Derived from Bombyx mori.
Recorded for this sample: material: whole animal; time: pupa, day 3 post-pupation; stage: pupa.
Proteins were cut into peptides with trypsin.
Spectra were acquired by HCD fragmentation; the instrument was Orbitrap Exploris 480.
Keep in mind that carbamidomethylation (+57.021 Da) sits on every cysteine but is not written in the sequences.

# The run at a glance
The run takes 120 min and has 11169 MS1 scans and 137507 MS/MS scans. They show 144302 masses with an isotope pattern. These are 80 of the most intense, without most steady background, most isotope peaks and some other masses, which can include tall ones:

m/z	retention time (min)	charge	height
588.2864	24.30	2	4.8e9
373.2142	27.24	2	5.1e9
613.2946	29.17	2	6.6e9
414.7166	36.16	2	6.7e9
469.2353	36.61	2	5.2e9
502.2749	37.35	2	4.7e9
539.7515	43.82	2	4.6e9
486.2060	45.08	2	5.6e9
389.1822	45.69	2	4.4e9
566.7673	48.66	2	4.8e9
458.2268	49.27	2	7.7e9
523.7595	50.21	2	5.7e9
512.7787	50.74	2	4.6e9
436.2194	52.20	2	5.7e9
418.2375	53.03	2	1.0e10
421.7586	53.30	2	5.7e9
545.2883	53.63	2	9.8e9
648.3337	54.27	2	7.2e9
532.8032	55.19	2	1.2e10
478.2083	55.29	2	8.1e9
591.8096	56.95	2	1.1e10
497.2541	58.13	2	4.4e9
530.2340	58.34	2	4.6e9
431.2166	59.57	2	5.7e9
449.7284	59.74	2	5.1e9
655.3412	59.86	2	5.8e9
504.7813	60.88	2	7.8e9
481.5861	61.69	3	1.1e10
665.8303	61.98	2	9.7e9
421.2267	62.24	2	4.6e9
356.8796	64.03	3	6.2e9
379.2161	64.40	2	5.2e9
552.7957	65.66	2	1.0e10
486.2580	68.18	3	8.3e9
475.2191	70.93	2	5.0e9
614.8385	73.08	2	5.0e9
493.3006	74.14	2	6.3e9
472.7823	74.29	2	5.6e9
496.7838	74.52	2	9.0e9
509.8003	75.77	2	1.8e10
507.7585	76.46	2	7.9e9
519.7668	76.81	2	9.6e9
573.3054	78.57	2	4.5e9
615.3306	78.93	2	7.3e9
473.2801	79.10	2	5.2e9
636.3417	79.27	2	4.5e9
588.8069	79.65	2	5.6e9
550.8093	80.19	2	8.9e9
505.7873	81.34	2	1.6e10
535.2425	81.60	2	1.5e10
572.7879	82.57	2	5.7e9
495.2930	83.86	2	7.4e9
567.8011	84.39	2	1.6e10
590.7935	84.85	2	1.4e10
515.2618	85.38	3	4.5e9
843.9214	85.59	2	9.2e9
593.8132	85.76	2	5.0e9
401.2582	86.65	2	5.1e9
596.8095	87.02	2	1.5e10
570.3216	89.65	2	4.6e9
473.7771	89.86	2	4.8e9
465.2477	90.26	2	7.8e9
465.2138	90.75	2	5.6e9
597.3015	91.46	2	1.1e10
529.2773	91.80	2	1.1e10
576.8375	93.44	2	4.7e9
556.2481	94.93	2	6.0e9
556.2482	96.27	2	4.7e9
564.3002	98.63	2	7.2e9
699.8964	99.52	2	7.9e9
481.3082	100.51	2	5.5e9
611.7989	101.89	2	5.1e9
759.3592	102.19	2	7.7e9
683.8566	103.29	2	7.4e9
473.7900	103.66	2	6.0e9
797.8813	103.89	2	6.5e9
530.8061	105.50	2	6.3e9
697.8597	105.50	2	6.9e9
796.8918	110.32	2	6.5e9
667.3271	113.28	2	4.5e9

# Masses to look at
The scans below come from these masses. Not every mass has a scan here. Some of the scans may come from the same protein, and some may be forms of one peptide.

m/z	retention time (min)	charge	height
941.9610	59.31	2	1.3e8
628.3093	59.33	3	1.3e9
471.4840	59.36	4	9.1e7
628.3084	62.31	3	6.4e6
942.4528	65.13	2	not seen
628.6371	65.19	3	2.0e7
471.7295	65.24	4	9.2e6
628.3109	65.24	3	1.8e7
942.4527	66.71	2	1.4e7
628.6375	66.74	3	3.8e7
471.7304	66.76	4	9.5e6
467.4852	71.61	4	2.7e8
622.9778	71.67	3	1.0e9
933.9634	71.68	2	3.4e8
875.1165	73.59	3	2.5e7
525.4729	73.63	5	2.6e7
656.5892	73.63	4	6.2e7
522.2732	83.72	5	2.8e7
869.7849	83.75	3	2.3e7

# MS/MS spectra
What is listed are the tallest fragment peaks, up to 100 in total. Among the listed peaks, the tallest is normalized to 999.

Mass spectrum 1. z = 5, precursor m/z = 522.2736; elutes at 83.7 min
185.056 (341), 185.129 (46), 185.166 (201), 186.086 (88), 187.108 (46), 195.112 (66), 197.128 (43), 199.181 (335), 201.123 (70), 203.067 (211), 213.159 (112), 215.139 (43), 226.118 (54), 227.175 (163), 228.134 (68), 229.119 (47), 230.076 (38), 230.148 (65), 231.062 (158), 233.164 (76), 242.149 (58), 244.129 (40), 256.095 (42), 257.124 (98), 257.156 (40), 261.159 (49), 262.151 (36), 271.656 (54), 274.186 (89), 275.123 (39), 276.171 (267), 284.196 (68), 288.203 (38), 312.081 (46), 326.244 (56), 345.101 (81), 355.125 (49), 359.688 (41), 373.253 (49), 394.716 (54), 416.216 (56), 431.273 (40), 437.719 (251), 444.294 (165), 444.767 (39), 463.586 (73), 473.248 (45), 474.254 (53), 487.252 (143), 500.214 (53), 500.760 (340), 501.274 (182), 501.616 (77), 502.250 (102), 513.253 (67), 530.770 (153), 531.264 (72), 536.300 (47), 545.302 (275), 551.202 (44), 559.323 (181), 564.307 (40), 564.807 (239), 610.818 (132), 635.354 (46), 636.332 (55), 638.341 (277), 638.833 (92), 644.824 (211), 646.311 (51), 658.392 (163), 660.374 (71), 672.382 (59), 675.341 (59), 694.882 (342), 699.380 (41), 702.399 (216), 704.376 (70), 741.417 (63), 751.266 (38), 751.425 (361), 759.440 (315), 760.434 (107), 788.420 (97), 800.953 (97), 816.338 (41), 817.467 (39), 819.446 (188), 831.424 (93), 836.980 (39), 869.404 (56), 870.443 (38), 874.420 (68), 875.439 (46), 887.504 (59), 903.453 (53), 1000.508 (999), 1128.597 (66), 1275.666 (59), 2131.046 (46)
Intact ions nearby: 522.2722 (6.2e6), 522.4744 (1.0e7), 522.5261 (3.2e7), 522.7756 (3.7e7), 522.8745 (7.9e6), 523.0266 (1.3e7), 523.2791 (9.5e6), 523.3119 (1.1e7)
Peptide call: LNHHPFQVSIDVMSDKTVDAVVR (confidence 99%)
Peak assignments: 759.44 (y7), 545.30 (y10^2), 437.72 (b7^2), 644.82 (b11^2), 559.32 (y5), 444.29 (y4), 658.39 (y6), 530.77 (b9^2), 487.25 (b8^2), 610.82 (y11^2), 502.25 (b4), 274.19 (y2), 874.42 (b7), 228.13 (b2), 741.42 (y7-H2O), 271.66 (y5-NH3^2), 474.25 (a4), 373.25 (y3), 536.30 (y10-H2O^2), 257.16 (y2-NH3)

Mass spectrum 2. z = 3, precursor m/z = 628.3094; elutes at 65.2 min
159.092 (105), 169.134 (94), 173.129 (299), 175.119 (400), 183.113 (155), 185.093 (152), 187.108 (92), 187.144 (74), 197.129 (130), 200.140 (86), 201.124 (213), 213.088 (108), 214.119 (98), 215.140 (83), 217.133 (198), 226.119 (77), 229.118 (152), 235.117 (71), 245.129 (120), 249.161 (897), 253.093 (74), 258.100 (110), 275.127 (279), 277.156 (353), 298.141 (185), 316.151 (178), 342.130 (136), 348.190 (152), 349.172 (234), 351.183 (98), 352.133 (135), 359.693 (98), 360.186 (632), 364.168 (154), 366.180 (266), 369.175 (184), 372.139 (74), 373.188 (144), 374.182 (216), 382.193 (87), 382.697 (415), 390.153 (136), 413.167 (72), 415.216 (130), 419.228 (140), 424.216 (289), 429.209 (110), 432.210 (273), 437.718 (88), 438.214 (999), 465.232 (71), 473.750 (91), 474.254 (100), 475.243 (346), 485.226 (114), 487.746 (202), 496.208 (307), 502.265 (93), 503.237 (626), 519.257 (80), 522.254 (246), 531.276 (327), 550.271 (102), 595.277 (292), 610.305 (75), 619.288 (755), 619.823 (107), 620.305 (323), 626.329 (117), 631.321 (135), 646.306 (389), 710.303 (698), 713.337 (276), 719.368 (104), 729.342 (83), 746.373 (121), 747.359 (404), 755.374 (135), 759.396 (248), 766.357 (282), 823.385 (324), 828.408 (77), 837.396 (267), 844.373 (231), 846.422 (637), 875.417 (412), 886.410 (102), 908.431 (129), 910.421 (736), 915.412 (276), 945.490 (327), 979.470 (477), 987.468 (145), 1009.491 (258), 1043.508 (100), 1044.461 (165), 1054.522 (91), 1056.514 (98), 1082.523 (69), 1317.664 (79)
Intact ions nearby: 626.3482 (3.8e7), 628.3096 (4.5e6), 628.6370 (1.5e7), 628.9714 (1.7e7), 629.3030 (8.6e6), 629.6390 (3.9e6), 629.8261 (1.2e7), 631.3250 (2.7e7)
Peptide call: LNHHPFQVSIDVM(ox)SDK (confidence 99%)
Peak assignments: 910.42 (y8), 710.30 (y6), 846.42 (y8-CH4SO), 646.31 (y6-CH4SO), 945.49 (y9-CH4SO), 531.28 (y5-CH4SO), 823.39 (y7), 496.21 (y4), 595.28 (y5), 432.21 (y4-CH4SO), 1009.49 (y9), 522.25 (b9-NH3^2), 349.17 (y3), 298.14 (y5^2), 746.37 (b6), 485.23 (b4-NH3), 429.21 (b7-NH3^2), 1043.51 (b9-NH3), 437.72 (b7^2), 200.14 (a2), 729.34 (b6-NH3), 1317.66 (y12-CH4SO)

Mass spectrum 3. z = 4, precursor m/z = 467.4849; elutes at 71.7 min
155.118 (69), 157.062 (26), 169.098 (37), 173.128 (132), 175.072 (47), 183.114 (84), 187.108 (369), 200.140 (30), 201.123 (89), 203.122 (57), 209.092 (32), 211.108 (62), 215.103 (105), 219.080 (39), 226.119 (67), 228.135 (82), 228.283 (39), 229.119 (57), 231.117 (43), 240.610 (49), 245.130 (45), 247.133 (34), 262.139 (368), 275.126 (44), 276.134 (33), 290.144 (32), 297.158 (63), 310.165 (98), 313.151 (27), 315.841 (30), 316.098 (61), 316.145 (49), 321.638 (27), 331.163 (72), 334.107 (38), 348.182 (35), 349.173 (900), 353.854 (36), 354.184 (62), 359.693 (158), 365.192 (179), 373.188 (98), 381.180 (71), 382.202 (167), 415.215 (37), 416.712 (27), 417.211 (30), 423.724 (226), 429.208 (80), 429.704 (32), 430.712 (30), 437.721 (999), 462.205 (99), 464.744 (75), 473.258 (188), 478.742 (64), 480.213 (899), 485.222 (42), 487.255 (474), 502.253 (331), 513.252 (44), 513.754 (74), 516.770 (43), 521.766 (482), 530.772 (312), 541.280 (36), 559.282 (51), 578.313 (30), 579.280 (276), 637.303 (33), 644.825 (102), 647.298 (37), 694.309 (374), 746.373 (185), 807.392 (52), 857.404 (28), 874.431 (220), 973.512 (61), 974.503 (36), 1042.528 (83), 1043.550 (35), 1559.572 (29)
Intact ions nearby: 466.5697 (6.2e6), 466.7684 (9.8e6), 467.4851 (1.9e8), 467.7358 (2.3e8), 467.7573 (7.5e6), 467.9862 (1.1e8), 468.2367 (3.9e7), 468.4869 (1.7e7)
Relative to scan 2, the neutral mass is about 16.00 Da lighter. Recurring here: scan 2's b6, b7^2 and y3. Shifted by that mass, divided by the ion's charge: that scan's y4 to 480.21, y5 to 579.28, y5^2 to 290.14, y6 to 694.31, y7 to 807.39.
Peptide call: LNHHPFQVSIDVMSDK (confidence 99%)
Peak assignments: 437.72 (b7^2), 349.17 (y3), 480.21 (y4), 521.77 (b9-H2O^2), 487.26 (b8^2), 694.31 (y6), 187.11 (internal VS), 262.14 (y2), 502.25 (b4), 530.77 (b9^2), 579.28 (y5), 874.43 (b7), 746.37 (b6), 365.19 (b3), 173.13 (internal SI-CO), 215.10 (internal DV), 644.83 (b11^2), 462.21 (y4-H2O), 373.19 (internal PFQ), 201.12 (internal SI), 183.11 (internal SI-H2O), 1042.53 (b9-H2O), 228.14 (b2), 429.21 (b7-NH3^2), 331.16 (y3-H2O), 478.74 (b8-NH3^2), 354.18 (b9^3), 211.11 (b2-NH3), 973.51 (b8), 316.10 (internal MSD-H2O), 229.12 (internal ID), 203.12 (internal VM-CO), 807.39 (y7), 240.61 (y4^2), 245.13 (internal PF), 275.13 (internal HH), 231.12 (internal VM), 485.22 (b4-NH3), 219.08 (internal MS), 334.11 (internal MSD), 169.10 (internal VS-H2O), 247.13 (internal HH-CO), 276.13 (internal FQ), 290.14 (y5^2), 200.14 (a2), 578.31 (b10-H2O^2), 857.40 (b7-NH3)

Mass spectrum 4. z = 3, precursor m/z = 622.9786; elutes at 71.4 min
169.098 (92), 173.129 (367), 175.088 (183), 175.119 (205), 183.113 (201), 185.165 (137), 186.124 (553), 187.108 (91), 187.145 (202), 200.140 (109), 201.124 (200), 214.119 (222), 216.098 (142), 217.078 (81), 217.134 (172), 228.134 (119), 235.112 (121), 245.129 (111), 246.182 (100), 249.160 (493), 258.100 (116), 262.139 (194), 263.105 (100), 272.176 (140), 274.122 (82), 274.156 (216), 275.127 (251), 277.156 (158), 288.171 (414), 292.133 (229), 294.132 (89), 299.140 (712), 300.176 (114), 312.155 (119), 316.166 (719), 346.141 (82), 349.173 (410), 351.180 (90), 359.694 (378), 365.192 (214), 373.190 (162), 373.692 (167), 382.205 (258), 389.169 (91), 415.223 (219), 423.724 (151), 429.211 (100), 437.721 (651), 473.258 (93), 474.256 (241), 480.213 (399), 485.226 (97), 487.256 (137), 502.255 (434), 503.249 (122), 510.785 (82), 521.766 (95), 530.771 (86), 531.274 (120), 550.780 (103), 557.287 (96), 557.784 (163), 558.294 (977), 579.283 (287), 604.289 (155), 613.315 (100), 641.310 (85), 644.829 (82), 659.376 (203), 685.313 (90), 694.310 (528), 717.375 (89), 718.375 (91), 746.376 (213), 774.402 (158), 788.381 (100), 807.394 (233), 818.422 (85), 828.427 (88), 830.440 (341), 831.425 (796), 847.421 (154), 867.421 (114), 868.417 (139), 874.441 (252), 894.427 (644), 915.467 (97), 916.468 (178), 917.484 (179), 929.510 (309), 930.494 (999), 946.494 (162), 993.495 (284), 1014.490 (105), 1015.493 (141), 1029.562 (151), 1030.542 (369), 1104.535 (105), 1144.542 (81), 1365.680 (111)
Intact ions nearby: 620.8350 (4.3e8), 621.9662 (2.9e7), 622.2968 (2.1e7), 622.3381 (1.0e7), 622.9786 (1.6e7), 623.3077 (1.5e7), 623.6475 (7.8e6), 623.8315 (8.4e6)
Same neutral mass as scan 3, at another charge and at about the same time. The peaks in common include scan 3's b9^2, b11^2, y2, y3, y4, y5, y6 and y7.
Peptide call: LNHHPFQVSIDVMSDK (confidence 99%)
Peak assignments: 437.72 (b7^2), 894.43 (y8), 694.31 (y6), 502.26 (b4), 349.17 (y3), 480.21 (y4), 579.28 (y5), 993.50 (y9), 874.44 (b7), 474.26 (a4), 807.39 (y7), 415.22 (internal VSID), 365.19 (b3), 746.38 (b6), 262.14 (y2), 175.09 (y3^2), 373.69 (b6^2), 373.19 (internal PFQ), 868.42 (y15-H2O^2), 487.26 (b8^2), 228.13 (b2), 1365.68 (y12), 200.14 (a2), 1104.54 (y10-NH3), 429.21 (b7-NH3^2), 485.23 (b4-NH3), 521.77 (b9-H2O^2), 389.17 (internal NHH), 530.77 (b9^2), 644.83 (b11^2)

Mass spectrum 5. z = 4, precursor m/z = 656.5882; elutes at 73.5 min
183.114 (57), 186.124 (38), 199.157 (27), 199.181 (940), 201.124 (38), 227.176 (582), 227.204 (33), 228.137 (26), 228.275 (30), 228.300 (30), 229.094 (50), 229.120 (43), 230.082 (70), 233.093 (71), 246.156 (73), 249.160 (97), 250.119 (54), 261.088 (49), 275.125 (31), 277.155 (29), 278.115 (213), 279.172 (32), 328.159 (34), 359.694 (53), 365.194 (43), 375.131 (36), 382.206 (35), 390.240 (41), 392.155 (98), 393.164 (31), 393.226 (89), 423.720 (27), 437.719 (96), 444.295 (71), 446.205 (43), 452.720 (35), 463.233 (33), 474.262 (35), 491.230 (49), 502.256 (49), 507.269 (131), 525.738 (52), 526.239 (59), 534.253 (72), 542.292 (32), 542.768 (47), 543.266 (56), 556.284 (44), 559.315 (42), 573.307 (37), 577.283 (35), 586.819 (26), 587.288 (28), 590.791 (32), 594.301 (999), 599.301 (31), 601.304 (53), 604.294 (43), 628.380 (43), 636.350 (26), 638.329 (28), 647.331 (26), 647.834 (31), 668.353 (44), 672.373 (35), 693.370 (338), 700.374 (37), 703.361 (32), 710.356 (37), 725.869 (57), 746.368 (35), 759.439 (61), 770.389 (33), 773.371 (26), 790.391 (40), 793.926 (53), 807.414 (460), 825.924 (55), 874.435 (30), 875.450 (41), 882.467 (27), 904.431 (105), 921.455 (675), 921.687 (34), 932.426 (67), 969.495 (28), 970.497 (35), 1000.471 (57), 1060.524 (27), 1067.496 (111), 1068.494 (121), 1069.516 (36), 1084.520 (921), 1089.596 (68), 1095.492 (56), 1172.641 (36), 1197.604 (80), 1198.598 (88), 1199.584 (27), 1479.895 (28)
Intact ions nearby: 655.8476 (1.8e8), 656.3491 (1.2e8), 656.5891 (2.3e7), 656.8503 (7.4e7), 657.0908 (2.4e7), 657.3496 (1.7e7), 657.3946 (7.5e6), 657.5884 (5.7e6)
Against scan 1, the neutral mass is about 15.99 Da heavier. Recurring here: scan 1's b2, b4, b7, b7^2, y4, y5 and y7.
Peptide call: LNHHPFQVSIDVM(ox)SDKTVDAVVR (confidence 90%)
Peak assignments: 437.72 (b7^2), 1198.60 (y21^2), 444.30 (y4), 1089.60 (y10), 759.44 (y7), 725.87 (y13^2), 825.92 (y15^2), 793.93 (y15-CH4SO^2), 502.26 (b4), 668.35 (y12^2), 365.19 (b3), 559.32 (y5), 875.45 (y16^2), 746.37 (b6), 474.26 (a4), 463.23 (b12^3), 542.29 (y5-NH3), 599.30 (b5), 874.44 (b7), 1060.52 (b9), 636.35 (y12-CH4SO^2), 228.14 (b2)
Probable second peptide in the scan: LLYNNVSNFAR, 2+, precursor 655.85. Ions: 227.18 (b2), 246.16 (y2), 390.24 (b3), 393.23 (y3), 507.27 (y4), 594.30 (y5), 693.37 (y6), 807.41 (y7), 921.46 (y8), 1084.52 (y9), 1197.60 (y10)

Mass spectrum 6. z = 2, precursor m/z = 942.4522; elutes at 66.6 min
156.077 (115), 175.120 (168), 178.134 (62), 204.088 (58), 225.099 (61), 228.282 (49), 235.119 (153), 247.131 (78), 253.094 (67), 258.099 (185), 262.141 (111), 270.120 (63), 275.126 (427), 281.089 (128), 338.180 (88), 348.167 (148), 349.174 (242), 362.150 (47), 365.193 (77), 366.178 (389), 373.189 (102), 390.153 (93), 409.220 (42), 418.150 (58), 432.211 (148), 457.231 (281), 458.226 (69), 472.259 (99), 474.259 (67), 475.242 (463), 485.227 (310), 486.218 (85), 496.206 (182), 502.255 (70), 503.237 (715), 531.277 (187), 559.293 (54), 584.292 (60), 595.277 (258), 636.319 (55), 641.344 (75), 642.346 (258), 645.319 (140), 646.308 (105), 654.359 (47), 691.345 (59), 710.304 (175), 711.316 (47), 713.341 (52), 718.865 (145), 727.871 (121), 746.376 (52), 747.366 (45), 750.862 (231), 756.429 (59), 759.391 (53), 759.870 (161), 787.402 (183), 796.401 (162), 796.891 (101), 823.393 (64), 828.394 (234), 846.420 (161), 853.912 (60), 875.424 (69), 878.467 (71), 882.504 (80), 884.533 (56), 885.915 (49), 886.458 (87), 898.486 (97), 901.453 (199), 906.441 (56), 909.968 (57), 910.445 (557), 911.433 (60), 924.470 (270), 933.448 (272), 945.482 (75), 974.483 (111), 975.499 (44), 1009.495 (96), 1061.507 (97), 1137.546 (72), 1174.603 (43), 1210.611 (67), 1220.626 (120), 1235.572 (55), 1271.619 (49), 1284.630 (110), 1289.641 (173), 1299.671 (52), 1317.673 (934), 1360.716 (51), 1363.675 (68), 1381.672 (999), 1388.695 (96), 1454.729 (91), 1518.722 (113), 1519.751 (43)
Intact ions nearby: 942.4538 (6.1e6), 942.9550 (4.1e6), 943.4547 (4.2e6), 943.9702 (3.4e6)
Against scan 2, the neutral mass is about 0.98 Da heavier. Shared peaks include scan 2's y3, y4, y5, y6, y7 and y9. Shifted by that mass: that scan's b6 to 747.37.
Peptide call: LN(deam)HHPFQVSIDVM(ox)SDK (confidence 98%)
Peak assignments: 1381.67 (y12), 1317.67 (y12-CH4SO), 503.24 (b4), 475.24 (a4), 275.13 (internal HH), 366.18 (b3), 485.23 (b4-H2O), 933.45 (precursor-H2O^2), 595.28 (y5), 349.17 (y3), 828.39 (y14^2), 750.86 (y13-H2O^2), 531.28 (y5-CH4SO), 496.21 (y4), 710.30 (y6), 1289.64 (b11), 796.40 (y14-CH4SO^2), 846.42 (y8-CH4SO), 759.87 (y13^2), 235.12 (internal HP), 348.17 (b3-H2O), 432.21 (y4-CH4SO), 645.32 (b11^2), 727.87 (y13-CH4SO^2), 1220.63 (y11-CH4SO), 1518.72 (y13), 974.48 (b8), 262.14 (y2), 1284.63 (y11), 646.31 (y6-CH4SO), 373.19 (internal PFQ), 472.26 (internal PFQV), 1061.51 (b9), 1388.70 (b12), 1009.50 (y9), 390.15 (internal N(deam)HH), 1454.73 (y13-CH4SO), 338.18 (a3), 486.22 (b4-NH3), 247.13 (internal HH-CO), 1137.55 (y10), 875.42 (b7), 1363.68 (y12-H2O), 253.09 (internal N(deam)H), 823.39 (y7), 225.10 (internal N(deam)H-CO), 853.91 (y15-CH4SO^2), 691.35 (y12^2), 636.32 (b11-H2O^2), 559.29 (internal PFQVS), 759.39 (y7-CH4SO), 885.92 (y15^2), 1271.62 (b11-H2O), 747.37 (b6), 1174.60 (b10)

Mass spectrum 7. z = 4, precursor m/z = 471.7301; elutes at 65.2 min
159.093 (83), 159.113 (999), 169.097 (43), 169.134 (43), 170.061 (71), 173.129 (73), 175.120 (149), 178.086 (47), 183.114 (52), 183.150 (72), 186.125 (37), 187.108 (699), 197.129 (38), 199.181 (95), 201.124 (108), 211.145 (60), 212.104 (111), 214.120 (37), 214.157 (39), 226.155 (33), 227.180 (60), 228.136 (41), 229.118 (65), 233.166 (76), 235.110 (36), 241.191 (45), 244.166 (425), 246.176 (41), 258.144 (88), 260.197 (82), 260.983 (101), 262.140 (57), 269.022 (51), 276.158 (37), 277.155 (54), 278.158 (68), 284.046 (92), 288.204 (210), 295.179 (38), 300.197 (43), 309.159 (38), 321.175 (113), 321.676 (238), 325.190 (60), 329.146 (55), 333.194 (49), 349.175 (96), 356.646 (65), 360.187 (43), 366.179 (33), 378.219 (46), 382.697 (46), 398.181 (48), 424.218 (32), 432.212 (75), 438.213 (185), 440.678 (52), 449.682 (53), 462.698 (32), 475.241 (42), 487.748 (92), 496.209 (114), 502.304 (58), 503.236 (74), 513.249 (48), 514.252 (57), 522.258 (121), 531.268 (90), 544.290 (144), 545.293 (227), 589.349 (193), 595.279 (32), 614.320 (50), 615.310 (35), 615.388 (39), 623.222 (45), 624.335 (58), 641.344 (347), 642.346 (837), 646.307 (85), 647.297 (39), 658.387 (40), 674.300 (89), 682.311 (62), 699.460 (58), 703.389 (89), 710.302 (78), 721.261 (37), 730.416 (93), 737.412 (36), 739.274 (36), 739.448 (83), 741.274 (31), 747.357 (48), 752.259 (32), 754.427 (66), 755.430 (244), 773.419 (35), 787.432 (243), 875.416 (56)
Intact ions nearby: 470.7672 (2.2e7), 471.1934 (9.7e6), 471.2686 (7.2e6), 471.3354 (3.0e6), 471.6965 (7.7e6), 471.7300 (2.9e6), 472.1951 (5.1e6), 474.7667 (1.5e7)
Same neutral mass as scan 6, in a different charge state. The peaks in common include scan 6's b4, b6, b7, y2, y3, y4, y5 and y6.
Peptide call: LN(deam)HHPFQVSIDVM(ox)SDK (confidence 85%) / other (confidence 15%)
Peak assignments: 438.21 (b7^2), 522.26 (b9-H2O^2), 496.21 (y4), 201.12 (a2), 349.18 (y3), 487.75 (b8^2), 531.27 (b9^2), 646.31 (y6-CH4SO), 710.30 (y6), 432.21 (y4-CH4SO), 503.24 (b4), 229.12 (b2), 262.14 (y2), 875.42 (b7), 747.36 (b6), 475.24 (a4), 366.18 (b3), 595.28 (y5)

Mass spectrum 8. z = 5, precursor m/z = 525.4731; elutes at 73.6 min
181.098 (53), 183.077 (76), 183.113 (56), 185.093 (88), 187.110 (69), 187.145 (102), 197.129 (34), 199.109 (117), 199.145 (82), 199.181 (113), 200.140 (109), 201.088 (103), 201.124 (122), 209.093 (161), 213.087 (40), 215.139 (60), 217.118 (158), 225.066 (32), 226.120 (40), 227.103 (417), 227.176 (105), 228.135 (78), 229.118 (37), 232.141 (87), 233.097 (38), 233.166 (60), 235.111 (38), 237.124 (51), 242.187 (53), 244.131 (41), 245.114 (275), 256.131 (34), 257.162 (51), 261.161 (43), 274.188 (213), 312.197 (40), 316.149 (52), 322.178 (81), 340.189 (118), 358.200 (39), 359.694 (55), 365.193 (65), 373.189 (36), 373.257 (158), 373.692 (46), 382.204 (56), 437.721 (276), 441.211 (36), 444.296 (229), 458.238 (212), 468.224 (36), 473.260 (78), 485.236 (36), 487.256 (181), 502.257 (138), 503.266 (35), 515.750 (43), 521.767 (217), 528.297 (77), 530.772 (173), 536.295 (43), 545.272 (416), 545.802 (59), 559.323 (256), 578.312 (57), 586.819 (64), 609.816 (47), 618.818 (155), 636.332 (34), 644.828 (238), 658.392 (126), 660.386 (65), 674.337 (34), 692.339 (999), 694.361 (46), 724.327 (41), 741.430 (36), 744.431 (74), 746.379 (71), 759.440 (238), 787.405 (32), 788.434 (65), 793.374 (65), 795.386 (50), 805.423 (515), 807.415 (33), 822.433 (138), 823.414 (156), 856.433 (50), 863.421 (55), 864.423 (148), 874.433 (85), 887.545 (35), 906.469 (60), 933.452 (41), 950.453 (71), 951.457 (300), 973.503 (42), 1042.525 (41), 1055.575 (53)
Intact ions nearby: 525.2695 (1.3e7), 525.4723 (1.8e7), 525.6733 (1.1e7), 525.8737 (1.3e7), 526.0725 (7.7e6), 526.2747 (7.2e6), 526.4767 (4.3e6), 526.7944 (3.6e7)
The same neutral mass as scan 5, at another charge and at about the same time. The peaks in common include that scan's b3, b4, b6, b7, b7^2, y4, y5 and y7.
Peptide call: LNHHPFQVSIDVM(ox)SDKTVDAVVR (confidence 99%)
Peak assignments: 437.72 (b7^2), 559.32 (y5), 759.44 (y7), 644.83 (b11^2), 444.30 (y4), 521.77 (b9-H2O^2), 274.19 (y2), 487.26 (b8^2), 530.77 (b9^2), 373.26 (y3), 618.82 (y11^2), 502.26 (b4), 658.39 (y6), 200.14 (a2), 874.43 (b7), 228.14 (b2), 746.38 (b6), 365.19 (b3), 586.82 (y11-CH4SO^2), 578.31 (b10-H2O^2), 316.15 (internal SID), 257.16 (y2-NH3), 856.43 (b7-H2O), 609.82 (y11-H2O^2), 694.36 (b12^2), 373.69 (b6^2), 536.30 (y10-H2O^2), 973.50 (b8), 1042.53 (b9-H2O), 741.43 (y7-H2O), 373.19 (internal PFQ)

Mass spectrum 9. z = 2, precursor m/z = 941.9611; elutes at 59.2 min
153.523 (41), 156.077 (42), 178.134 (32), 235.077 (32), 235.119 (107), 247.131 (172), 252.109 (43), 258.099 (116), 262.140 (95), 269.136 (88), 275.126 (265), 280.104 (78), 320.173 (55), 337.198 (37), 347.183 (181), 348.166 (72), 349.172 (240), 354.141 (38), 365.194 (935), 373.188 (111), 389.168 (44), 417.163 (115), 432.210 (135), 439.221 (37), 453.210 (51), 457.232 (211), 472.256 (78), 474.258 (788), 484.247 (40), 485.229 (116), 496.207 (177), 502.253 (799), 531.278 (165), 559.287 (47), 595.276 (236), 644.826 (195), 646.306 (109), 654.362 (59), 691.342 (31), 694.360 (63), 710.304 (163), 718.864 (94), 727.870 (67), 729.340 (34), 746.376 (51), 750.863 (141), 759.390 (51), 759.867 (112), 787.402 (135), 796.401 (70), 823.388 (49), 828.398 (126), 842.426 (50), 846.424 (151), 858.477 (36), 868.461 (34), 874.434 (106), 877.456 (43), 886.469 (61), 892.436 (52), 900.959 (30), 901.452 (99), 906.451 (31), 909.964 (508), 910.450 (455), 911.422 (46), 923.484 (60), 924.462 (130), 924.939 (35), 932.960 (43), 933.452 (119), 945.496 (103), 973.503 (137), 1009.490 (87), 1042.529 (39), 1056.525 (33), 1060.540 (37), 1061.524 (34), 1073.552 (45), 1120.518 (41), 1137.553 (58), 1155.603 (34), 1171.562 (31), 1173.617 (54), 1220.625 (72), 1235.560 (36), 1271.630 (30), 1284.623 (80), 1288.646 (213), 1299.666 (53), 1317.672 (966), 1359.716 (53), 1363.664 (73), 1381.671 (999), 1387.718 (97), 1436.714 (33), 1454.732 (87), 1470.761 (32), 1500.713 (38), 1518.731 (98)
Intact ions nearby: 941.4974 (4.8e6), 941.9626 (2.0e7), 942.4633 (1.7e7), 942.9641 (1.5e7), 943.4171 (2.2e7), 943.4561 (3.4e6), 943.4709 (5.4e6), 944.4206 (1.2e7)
Same neutral mass as scan 2, in a different charge state, but 6 min earlier. Shared peaks include that scan's b6, y3, y4, y5, y6, y7 and y9.
Peptide call: LNHHPFQVSIDVM(ox)SDK (confidence 99%)
Peak assignments: 1381.67 (y12), 1317.67 (y12-CH4SO), 365.19 (b3), 502.25 (b4), 474.26 (a4), 909.96 (precursor-CH4SO^2), 275.13 (internal HH), 349.17 (y3), 595.28 (y5), 1288.65 (b11), 644.83 (b11^2), 347.18 (b3-H2O), 496.21 (y4), 247.13 (internal HH-CO), 531.28 (y5-CH4SO), 710.30 (y6), 846.42 (y8-CH4SO), 750.86 (y13-H2O^2), 973.50 (b8), 432.21 (y4-CH4SO), 828.40 (y14^2), 933.45 (precursor-NH3^2), 485.23 (b4-NH3), 759.87 (y13^2), 373.19 (internal PFQ), 646.31 (y6-CH4SO), 235.12 (internal HP), 874.43 (b7), 945.50 (y9-CH4SO), 1518.73 (y13), 1387.72 (b12), 262.14 (y2), 1009.49 (y9), 1454.73 (y13-CH4SO), 1284.62 (y11), 472.26 (internal PFQV), 1363.66 (y12-H2O), 348.17 (b3-NH3), 1220.63 (y11-CH4SO), 796.40 (y14-CH4SO^2), 727.87 (y13-CH4SO^2), 694.36 (b12^2), 1137.55 (y10), 1173.62 (b10), 1359.72 (a12), 759.39 (y7-CH4SO), 746.38 (b6), 823.39 (y7), 559.29 (internal PFQVS), 1073.55 (y10-CH4SO), 389.17 (internal NHH), 932.96 (precursor-H2O^2), 252.11 (internal NH), 1120.52 (y10-NH3), 484.25 (b4-H2O), 1042.53 (b9-H2O), 1500.71 (y13-H2O), 1060.54 (b9), 337.20 (a3), 1155.60 (b10-H2O), 235.08 (internal M(ox)S), 1470.76 (b13-CH4SO), 691.34 (y12^2), 1271.63 (b11-NH3)

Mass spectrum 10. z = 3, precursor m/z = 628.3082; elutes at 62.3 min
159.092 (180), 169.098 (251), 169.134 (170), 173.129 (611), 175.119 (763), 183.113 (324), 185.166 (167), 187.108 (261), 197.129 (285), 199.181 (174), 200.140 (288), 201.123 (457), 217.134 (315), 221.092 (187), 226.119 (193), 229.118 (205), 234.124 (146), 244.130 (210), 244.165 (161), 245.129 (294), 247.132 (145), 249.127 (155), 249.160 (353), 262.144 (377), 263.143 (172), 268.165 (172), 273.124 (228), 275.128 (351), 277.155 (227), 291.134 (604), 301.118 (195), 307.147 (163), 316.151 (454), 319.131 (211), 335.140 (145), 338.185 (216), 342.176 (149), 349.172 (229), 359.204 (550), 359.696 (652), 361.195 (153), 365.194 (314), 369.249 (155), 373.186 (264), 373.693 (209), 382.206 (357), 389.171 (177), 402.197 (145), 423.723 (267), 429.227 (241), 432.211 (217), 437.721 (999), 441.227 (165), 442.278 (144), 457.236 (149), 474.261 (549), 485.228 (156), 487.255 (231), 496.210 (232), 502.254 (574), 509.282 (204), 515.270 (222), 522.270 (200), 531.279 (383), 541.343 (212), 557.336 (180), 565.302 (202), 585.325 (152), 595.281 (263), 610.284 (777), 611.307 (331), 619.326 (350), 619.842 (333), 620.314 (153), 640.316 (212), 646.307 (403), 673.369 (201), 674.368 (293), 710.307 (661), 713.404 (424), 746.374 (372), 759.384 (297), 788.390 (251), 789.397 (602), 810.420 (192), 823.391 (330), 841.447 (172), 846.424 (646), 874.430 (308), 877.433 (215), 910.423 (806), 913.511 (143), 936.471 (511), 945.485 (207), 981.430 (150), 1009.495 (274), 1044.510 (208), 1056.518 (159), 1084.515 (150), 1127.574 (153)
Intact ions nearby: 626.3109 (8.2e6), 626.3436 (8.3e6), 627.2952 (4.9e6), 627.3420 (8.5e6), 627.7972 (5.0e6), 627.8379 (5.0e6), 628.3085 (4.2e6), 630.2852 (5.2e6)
Same precursor as scan 2, but 3 min earlier. Shared peaks include scan 2's b7^2, y3, y4, y5, y6, y7, y8 and y9.
Peptide call: LNHHPFQVSIDVM(ox)SDK (confidence 99%)
Peak assignments: 437.72 (b7^2), 910.42 (y8), 710.31 (y6), 846.42 (y8-CH4SO), 502.25 (b4), 474.26 (a4), 316.15 (internal SID), 646.31 (y6-CH4SO), 531.28 (y5-CH4SO), 262.14 (y2), 746.37 (b6), 823.39 (y7), 365.19 (b3), 874.43 (b7), 200.14 (a2), 1009.50 (y9), 373.19 (internal PFQ), 595.28 (y5), 496.21 (y4), 487.26 (b8^2), 349.17 (y3), 432.21 (y4-CH4SO), 244.13 (y2-H2O), 373.69 (b6^2), 389.17 (internal NHH), 485.23 (b4-NH3)

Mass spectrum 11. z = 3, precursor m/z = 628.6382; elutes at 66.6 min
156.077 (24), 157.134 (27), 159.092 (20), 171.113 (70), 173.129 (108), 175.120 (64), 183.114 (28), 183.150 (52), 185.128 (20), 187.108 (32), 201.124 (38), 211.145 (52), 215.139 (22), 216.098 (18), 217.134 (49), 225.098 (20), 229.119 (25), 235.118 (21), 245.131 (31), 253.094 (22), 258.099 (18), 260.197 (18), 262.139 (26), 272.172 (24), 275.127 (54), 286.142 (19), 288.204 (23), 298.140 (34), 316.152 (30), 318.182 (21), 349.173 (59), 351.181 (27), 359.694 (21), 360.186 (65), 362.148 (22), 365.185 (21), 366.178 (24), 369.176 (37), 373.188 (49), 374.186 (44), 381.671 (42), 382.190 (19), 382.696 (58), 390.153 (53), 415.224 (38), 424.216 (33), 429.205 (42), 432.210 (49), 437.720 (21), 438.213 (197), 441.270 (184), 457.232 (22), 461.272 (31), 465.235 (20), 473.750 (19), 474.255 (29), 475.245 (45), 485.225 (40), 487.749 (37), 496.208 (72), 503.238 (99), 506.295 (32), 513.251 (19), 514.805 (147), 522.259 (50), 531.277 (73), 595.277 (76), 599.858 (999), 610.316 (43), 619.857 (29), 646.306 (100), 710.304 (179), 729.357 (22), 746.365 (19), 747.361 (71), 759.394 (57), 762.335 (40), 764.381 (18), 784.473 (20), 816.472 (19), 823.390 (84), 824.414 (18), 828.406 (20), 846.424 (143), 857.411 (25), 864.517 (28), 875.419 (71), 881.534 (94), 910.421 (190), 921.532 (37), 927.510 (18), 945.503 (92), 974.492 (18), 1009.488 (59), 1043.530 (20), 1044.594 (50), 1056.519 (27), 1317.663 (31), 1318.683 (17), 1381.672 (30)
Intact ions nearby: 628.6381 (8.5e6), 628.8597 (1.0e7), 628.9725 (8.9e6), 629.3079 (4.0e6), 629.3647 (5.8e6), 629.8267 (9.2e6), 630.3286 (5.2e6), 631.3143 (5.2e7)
The same neutral mass as scan 7, in a different charge state. Recurring here: scan 7's b7, b7^2, b8^2, y2, y3, y4, y5 and y6.
Peptide call: LN(deam)HHPFQVSIDVM(ox)SDK (confidence 95%)
Peak assignments: 438.21 (b7^2), 910.42 (y8), 710.30 (y6), 846.42 (y8-CH4SO), 646.31 (y6-CH4SO), 503.24 (b4), 823.39 (y7), 595.28 (y5), 531.28 (y5-CH4SO), 496.21 (y4), 747.36 (b6), 875.42 (b7), 1009.49 (y9), 349.17 (y3), 759.39 (y7-CH4SO), 390.15 (internal N(deam)HH), 522.26 (b9-H2O^2), 373.19 (internal PFQ), 432.21 (y4-CH4SO), 475.25 (a4), 374.19 (b6^2), 429.21 (b7-H2O^2), 485.23 (b4-H2O), 201.12 (a2), 487.75 (b8^2), 298.14 (y5^2), 316.15 (internal SID), 1381.67 (y12), 262.14 (y2), 229.12 (b2), 857.41 (b7-H2O), 366.18 (b3), 828.41 (y14^2), 382.19 (internal HPF), 974.49 (b8)

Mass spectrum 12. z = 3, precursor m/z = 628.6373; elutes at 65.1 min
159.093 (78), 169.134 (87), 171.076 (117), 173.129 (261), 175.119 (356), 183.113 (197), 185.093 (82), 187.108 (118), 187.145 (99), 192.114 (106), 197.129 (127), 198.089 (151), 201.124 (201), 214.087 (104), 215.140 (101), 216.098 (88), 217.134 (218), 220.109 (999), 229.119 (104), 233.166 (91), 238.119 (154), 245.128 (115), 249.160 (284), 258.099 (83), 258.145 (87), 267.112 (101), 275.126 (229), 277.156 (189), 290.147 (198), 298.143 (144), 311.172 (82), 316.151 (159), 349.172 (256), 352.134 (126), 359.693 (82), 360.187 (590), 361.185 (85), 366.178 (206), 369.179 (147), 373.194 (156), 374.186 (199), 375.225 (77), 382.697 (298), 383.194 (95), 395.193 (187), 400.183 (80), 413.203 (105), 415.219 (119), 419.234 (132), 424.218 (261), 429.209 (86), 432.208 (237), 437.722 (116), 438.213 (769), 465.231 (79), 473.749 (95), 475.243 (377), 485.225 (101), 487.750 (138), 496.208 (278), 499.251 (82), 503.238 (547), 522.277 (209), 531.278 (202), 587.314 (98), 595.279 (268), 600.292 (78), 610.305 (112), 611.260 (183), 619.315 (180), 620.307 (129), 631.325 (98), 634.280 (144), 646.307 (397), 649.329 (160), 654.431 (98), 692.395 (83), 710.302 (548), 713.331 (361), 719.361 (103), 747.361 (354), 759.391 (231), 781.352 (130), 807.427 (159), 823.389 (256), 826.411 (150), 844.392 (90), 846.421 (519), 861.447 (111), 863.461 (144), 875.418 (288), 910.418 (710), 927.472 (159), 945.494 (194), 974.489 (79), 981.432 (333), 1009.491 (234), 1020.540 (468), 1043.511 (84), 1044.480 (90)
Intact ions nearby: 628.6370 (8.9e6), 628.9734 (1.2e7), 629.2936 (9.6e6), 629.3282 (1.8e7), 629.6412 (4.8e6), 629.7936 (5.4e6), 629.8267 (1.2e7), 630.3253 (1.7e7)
Same neutral mass as scan 6, in a different charge state, but 2 min earlier. The peaks in common include scan 6's b7, b8, y3, y4, y5, y6, y7 and y9.
Peptide call: LN(deam)HHPFQVSIDVM(ox)SDK (confidence 95%)
Peak assignments: 438.21 (b7^2), 910.42 (y8), 710.30 (y6), 503.24 (b4), 846.42 (y8-CH4SO), 646.31 (y6-CH4SO), 475.24 (a4), 747.36 (b6), 875.42 (b7), 496.21 (y4), 595.28 (y5), 349.17 (y3), 823.39 (y7), 432.21 (y4-CH4SO), 1009.49 (y9), 759.39 (y7-CH4SO), 366.18 (b3), 531.28 (y5-CH4SO), 201.12 (a2), 374.19 (b6^2), 945.49 (y9-CH4SO), 316.15 (internal SID), 298.14 (y5^2), 487.75 (b8^2), 415.22 (internal VSID), 229.12 (b2), 719.36 (a6), 485.23 (b4-H2O), 429.21 (b7-H2O^2), 1043.51 (b9-H2O), 974.49 (b8), 600.29 (b5)

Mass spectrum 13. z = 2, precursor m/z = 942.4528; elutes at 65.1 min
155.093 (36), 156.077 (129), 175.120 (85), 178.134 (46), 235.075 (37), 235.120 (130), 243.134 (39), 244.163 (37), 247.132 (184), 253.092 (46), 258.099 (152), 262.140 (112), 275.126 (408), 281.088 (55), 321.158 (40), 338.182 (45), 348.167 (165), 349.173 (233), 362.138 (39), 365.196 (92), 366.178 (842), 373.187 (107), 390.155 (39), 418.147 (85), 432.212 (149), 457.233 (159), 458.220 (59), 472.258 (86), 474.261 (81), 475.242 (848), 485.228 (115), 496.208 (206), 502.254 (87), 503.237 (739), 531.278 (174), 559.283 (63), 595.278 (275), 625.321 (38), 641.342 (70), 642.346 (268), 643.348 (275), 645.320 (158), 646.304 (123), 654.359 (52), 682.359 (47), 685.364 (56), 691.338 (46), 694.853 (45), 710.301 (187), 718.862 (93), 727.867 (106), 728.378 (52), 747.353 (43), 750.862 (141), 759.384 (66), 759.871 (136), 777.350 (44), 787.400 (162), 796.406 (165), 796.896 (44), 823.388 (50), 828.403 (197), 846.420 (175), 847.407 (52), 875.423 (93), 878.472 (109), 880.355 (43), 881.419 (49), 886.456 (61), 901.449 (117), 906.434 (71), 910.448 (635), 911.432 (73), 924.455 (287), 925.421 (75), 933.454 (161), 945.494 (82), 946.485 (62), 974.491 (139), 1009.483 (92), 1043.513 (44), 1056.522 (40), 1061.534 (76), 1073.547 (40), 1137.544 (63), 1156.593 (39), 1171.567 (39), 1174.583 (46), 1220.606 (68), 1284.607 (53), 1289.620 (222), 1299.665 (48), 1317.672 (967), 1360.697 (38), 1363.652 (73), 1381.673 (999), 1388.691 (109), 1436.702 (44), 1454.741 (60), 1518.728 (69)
Same neutral mass as scan 7, at another charge and at about the same time. The peaks in common include scan 7's b4, b6, b7, y2, y3, y4, y5 and y6.
Peptide call: LN(deam)HHPFQVSIDVM(ox)SDK (confidence 98%)
Peak assignments: 1381.67 (y12), 1317.67 (y12-CH4SO), 475.24 (a4), 366.18 (b3), 503.24 (b4), 910.45 (precursor-CH4SO^2), 275.13 (internal HH), 595.28 (y5), 349.17 (y3), 1289.62 (b11), 496.21 (y4), 828.40 (y14^2), 710.30 (y6), 247.13 (internal HH-CO), 846.42 (y8-CH4SO), 531.28 (y5-CH4SO), 348.17 (b3-H2O), 933.45 (precursor-H2O^2), 645.32 (b11^2), 432.21 (y4-CH4SO), 750.86 (y13-H2O^2), 974.49 (b8), 759.87 (y13^2), 235.12 (internal HP), 646.30 (y6-CH4SO), 485.23 (b4-H2O), 262.14 (y2), 1388.69 (b12), 373.19 (internal PFQ), 727.87 (y13-CH4SO^2), 875.42 (b7), 1009.48 (y9), 472.26 (internal PFQV), 945.49 (y9-CH4SO), 1061.53 (b9), 1363.65 (y12-H2O), 1518.73 (y13), 1137.54 (y10), 946.49 (a8), 1284.61 (y11), 823.39 (y7), 1174.58 (b10), 253.09 (internal N(deam)H), 691.34 (y12^2), 338.18 (a3), 694.85 (b12^2), 1043.51 (b9-H2O), 747.35 (b6), 1073.55 (y10-CH4SO), 390.16 (internal N(deam)HH), 1156.59 (b10-H2O), 362.14 (internal DVM(ox)), 1360.70 (a12), 235.08 (internal M(ox)S)

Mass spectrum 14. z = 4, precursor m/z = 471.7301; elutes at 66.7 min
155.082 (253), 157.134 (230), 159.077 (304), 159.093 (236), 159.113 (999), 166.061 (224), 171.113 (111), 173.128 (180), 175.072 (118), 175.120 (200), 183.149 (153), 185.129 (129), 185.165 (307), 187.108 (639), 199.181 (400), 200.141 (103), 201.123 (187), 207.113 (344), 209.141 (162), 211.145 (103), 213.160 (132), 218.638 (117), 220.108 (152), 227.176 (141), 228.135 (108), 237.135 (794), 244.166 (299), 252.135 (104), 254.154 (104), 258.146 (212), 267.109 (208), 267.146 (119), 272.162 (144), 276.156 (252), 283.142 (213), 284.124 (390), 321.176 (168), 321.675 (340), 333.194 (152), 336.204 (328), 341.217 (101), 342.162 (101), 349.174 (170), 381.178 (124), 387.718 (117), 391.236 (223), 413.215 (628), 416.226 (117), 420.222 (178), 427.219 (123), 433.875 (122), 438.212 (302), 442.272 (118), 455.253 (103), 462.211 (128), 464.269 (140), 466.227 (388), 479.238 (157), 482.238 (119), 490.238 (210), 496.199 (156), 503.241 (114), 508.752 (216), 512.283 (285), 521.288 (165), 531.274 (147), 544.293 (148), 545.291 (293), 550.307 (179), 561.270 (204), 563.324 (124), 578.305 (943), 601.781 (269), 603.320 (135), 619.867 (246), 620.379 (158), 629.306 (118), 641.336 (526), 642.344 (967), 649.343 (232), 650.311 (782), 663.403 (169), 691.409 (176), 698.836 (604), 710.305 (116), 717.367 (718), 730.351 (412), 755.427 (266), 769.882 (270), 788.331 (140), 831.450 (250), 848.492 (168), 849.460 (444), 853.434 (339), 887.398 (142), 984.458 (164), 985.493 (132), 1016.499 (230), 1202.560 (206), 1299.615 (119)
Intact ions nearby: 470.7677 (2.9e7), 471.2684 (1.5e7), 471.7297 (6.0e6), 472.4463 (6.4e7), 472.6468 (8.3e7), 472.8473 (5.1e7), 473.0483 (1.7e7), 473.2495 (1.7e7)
The same neutral mass and time as scan 6, whose b4, y3, y4 and y6 are here too. So it is probably the same peptide, though this scan can't settle it alone.
Peptide call: no confident match

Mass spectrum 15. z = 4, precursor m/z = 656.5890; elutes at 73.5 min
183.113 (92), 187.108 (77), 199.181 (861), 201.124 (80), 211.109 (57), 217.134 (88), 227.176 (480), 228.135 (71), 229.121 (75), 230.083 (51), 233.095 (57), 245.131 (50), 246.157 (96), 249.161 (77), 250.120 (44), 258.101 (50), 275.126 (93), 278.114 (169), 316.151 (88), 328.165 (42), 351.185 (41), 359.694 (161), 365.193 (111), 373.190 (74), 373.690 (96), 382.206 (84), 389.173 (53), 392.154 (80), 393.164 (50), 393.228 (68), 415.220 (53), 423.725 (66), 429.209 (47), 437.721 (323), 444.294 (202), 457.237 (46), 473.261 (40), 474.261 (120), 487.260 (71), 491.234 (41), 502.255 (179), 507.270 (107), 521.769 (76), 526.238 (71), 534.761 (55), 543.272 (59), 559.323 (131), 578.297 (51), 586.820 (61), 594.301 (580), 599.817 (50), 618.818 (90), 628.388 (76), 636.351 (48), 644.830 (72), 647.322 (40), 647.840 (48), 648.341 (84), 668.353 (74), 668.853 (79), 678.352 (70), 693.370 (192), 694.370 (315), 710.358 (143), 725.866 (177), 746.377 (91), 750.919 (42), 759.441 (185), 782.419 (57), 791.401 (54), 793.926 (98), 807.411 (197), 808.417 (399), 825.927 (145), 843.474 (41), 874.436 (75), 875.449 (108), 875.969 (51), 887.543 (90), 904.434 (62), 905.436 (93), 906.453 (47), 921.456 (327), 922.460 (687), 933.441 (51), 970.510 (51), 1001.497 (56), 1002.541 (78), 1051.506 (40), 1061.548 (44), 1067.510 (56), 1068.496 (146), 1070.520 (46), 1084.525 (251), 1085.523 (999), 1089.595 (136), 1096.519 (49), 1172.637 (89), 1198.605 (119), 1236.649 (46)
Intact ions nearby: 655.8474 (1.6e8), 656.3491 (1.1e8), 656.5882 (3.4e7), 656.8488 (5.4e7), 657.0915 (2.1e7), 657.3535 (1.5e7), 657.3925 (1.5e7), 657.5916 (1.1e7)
Same neutral mass as scan 8, in a different charge state and at about the same time. Shared peaks include that scan's b7^2, b8^2, b11^2, b12^2, y4, y5, y7 and y11^2.
Peptide call: LNHHPFQVSIDVM(ox)SDKTVDAVVR (confidence 99%)
Peak assignments: 437.72 (b7^2), 694.37 (b12^2), 444.29 (y4), 759.44 (y7), 502.26 (b4), 725.87 (y13^2), 825.93 (y15^2), 1089.60 (y10), 559.32 (y5), 474.26 (a4), 1198.61 (y21^2), 365.19 (b3), 875.45 (y16^2), 793.93 (y15-CH4SO^2), 373.69 (b6^2), 746.38 (b6), 618.82 (y11^2), 887.54 (y8), 1172.64 (y11-CH4SO), 316.15 (internal SID), 668.85 (y12^2 isotope), 521.77 (b9-H2O^2), 874.44 (b7), 668.35 (y12^2), 373.19 (internal PFQ), 644.83 (b11^2), 487.26 (b8^2), 228.14 (b2), 586.82 (y11-CH4SO^2), 211.11 (b2-NH3), 782.42 (y14^2), 415.22 (internal VSID), 389.17 (internal NHH), 636.35 (y12-CH4SO^2), 429.21 (b7-NH3^2), 1236.65 (y11), 1061.55 (y19^2)
Probable second peptide in the scan: LLYNNVSNFAR, 2+, precursor 655.85. Ions: 227.18 (b2), 246.16 (y2), 393.23 (y3), 507.27 (y4), 594.30 (y5), 693.37 (y6), 807.41 (y7), 921.46 (y8), 1084.53 (y9)

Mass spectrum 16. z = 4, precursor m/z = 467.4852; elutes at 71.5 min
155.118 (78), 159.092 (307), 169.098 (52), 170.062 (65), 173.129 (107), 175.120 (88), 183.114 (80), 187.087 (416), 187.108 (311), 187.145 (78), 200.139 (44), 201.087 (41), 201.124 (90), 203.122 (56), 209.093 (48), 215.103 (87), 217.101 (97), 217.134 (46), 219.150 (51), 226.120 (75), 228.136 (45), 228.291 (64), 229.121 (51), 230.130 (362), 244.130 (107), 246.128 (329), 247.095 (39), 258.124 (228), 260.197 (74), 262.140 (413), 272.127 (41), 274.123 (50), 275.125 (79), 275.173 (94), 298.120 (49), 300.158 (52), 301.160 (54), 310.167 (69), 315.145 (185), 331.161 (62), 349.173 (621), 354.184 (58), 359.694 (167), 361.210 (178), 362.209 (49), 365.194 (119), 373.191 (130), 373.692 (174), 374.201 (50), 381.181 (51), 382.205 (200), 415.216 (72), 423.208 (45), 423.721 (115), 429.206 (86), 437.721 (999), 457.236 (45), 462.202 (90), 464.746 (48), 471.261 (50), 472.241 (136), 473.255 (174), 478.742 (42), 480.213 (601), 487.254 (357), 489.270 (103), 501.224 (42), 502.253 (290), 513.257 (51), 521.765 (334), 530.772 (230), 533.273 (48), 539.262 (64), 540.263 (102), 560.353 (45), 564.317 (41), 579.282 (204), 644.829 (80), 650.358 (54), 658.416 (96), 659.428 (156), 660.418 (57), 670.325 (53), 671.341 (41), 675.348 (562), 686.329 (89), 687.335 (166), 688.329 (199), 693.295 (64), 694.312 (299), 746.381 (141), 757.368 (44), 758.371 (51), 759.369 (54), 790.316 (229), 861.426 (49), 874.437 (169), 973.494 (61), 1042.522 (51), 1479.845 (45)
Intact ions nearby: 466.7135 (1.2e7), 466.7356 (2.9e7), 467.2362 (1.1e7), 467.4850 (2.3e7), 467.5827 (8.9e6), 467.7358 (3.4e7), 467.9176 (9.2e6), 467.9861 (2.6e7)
The same precursor as scan 3 and at about the same time. The peaks in common include scan 3's b9^2, b9^3, b11^2, y2, y3, y4, y5 and y6.
Peptide call: LNHHPFQVSIDVMSDK (confidence 99%)
Peak assignments: 437.72 (b7^2), 349.17 (y3), 480.21 (y4), 262.14 (y2), 487.25 (b8^2), 521.77 (b9-H2O^2), 187.11 (internal VS), 694.31 (y6), 502.25 (b4), 530.77 (b9^2), 579.28 (y5), 373.69 (b6^2), 874.44 (b7), 746.38 (b6), 373.19 (internal PFQ), 365.19 (b3), 244.13 (y2-H2O), 173.13 (internal SI-CO), 201.12 (internal SI), 462.20 (y4-H2O), 215.10 (internal DV), 429.21 (b7-NH3^2), 644.83 (b11^2), 183.11 (internal SI-H2O), 275.13 (internal HH), 331.16 (y3-H2O), 973.49 (b8), 354.18 (b9^3), 169.10 (internal VS-H2O), 300.16 (b5^2), 229.12 (internal ID), 1042.52 (b9-H2O), 228.14 (b2), 200.14 (a2), 478.74 (b8-NH3^2)

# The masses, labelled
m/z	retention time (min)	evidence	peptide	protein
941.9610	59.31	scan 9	LNHHPFQVSIDVM(ox)SDK	SP1
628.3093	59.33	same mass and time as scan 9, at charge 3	LNHHPFQVSIDVM(ox)SDK	SP1
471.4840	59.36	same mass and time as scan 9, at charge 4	LNHHPFQVSIDVM(ox)SDK	SP1
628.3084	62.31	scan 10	LNHHPFQVSIDVM(ox)SDK	SP1
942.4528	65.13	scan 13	LN(deam)HHPFQVSIDVM(ox)SDK	SP1
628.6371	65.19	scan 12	LN(deam)HHPFQVSIDVM(ox)SDK	SP1
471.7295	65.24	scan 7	LN(deam)HHPFQVSIDVM(ox)SDK	SP1
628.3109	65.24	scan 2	LNHHPFQVSIDVM(ox)SDK	SP1
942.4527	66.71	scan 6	LN(deam)HHPFQVSIDVM(ox)SDK	SP1
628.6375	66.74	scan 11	LN(deam)HHPFQVSIDVM(ox)SDK	SP1
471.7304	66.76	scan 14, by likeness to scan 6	LN(deam)HHPFQVSIDVM(ox)SDK	SP1
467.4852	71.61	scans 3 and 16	LNHHPFQVSIDVMSDK	SP1
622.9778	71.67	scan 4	LNHHPFQVSIDVMSDK	SP1
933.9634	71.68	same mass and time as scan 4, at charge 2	LNHHPFQVSIDVMSDK	SP1
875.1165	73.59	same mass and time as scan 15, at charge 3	LNHHPFQVSIDVM(ox)SDKTVDAVVR	SP1
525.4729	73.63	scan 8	LNHHPFQVSIDVM(ox)SDKTVDAVVR	SP1
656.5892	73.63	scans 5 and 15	LNHHPFQVSIDVM(ox)SDKTVDAVVR	SP1
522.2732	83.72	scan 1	LNHHPFQVSIDVMSDKTVDAVVR	SP1
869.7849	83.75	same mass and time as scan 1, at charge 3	LNHHPFQVSIDVMSDKTVDAVVR	SP1

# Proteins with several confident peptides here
- Scans 1, 2, 3, 4, 5, 6, 7, 8, 9, 10, 11, 12, 13, 15 and 16: 2 peptides of Sex-specific storage-protein 1 (SP1, P09179). These scans cover residues 508-530 of its 747 residues.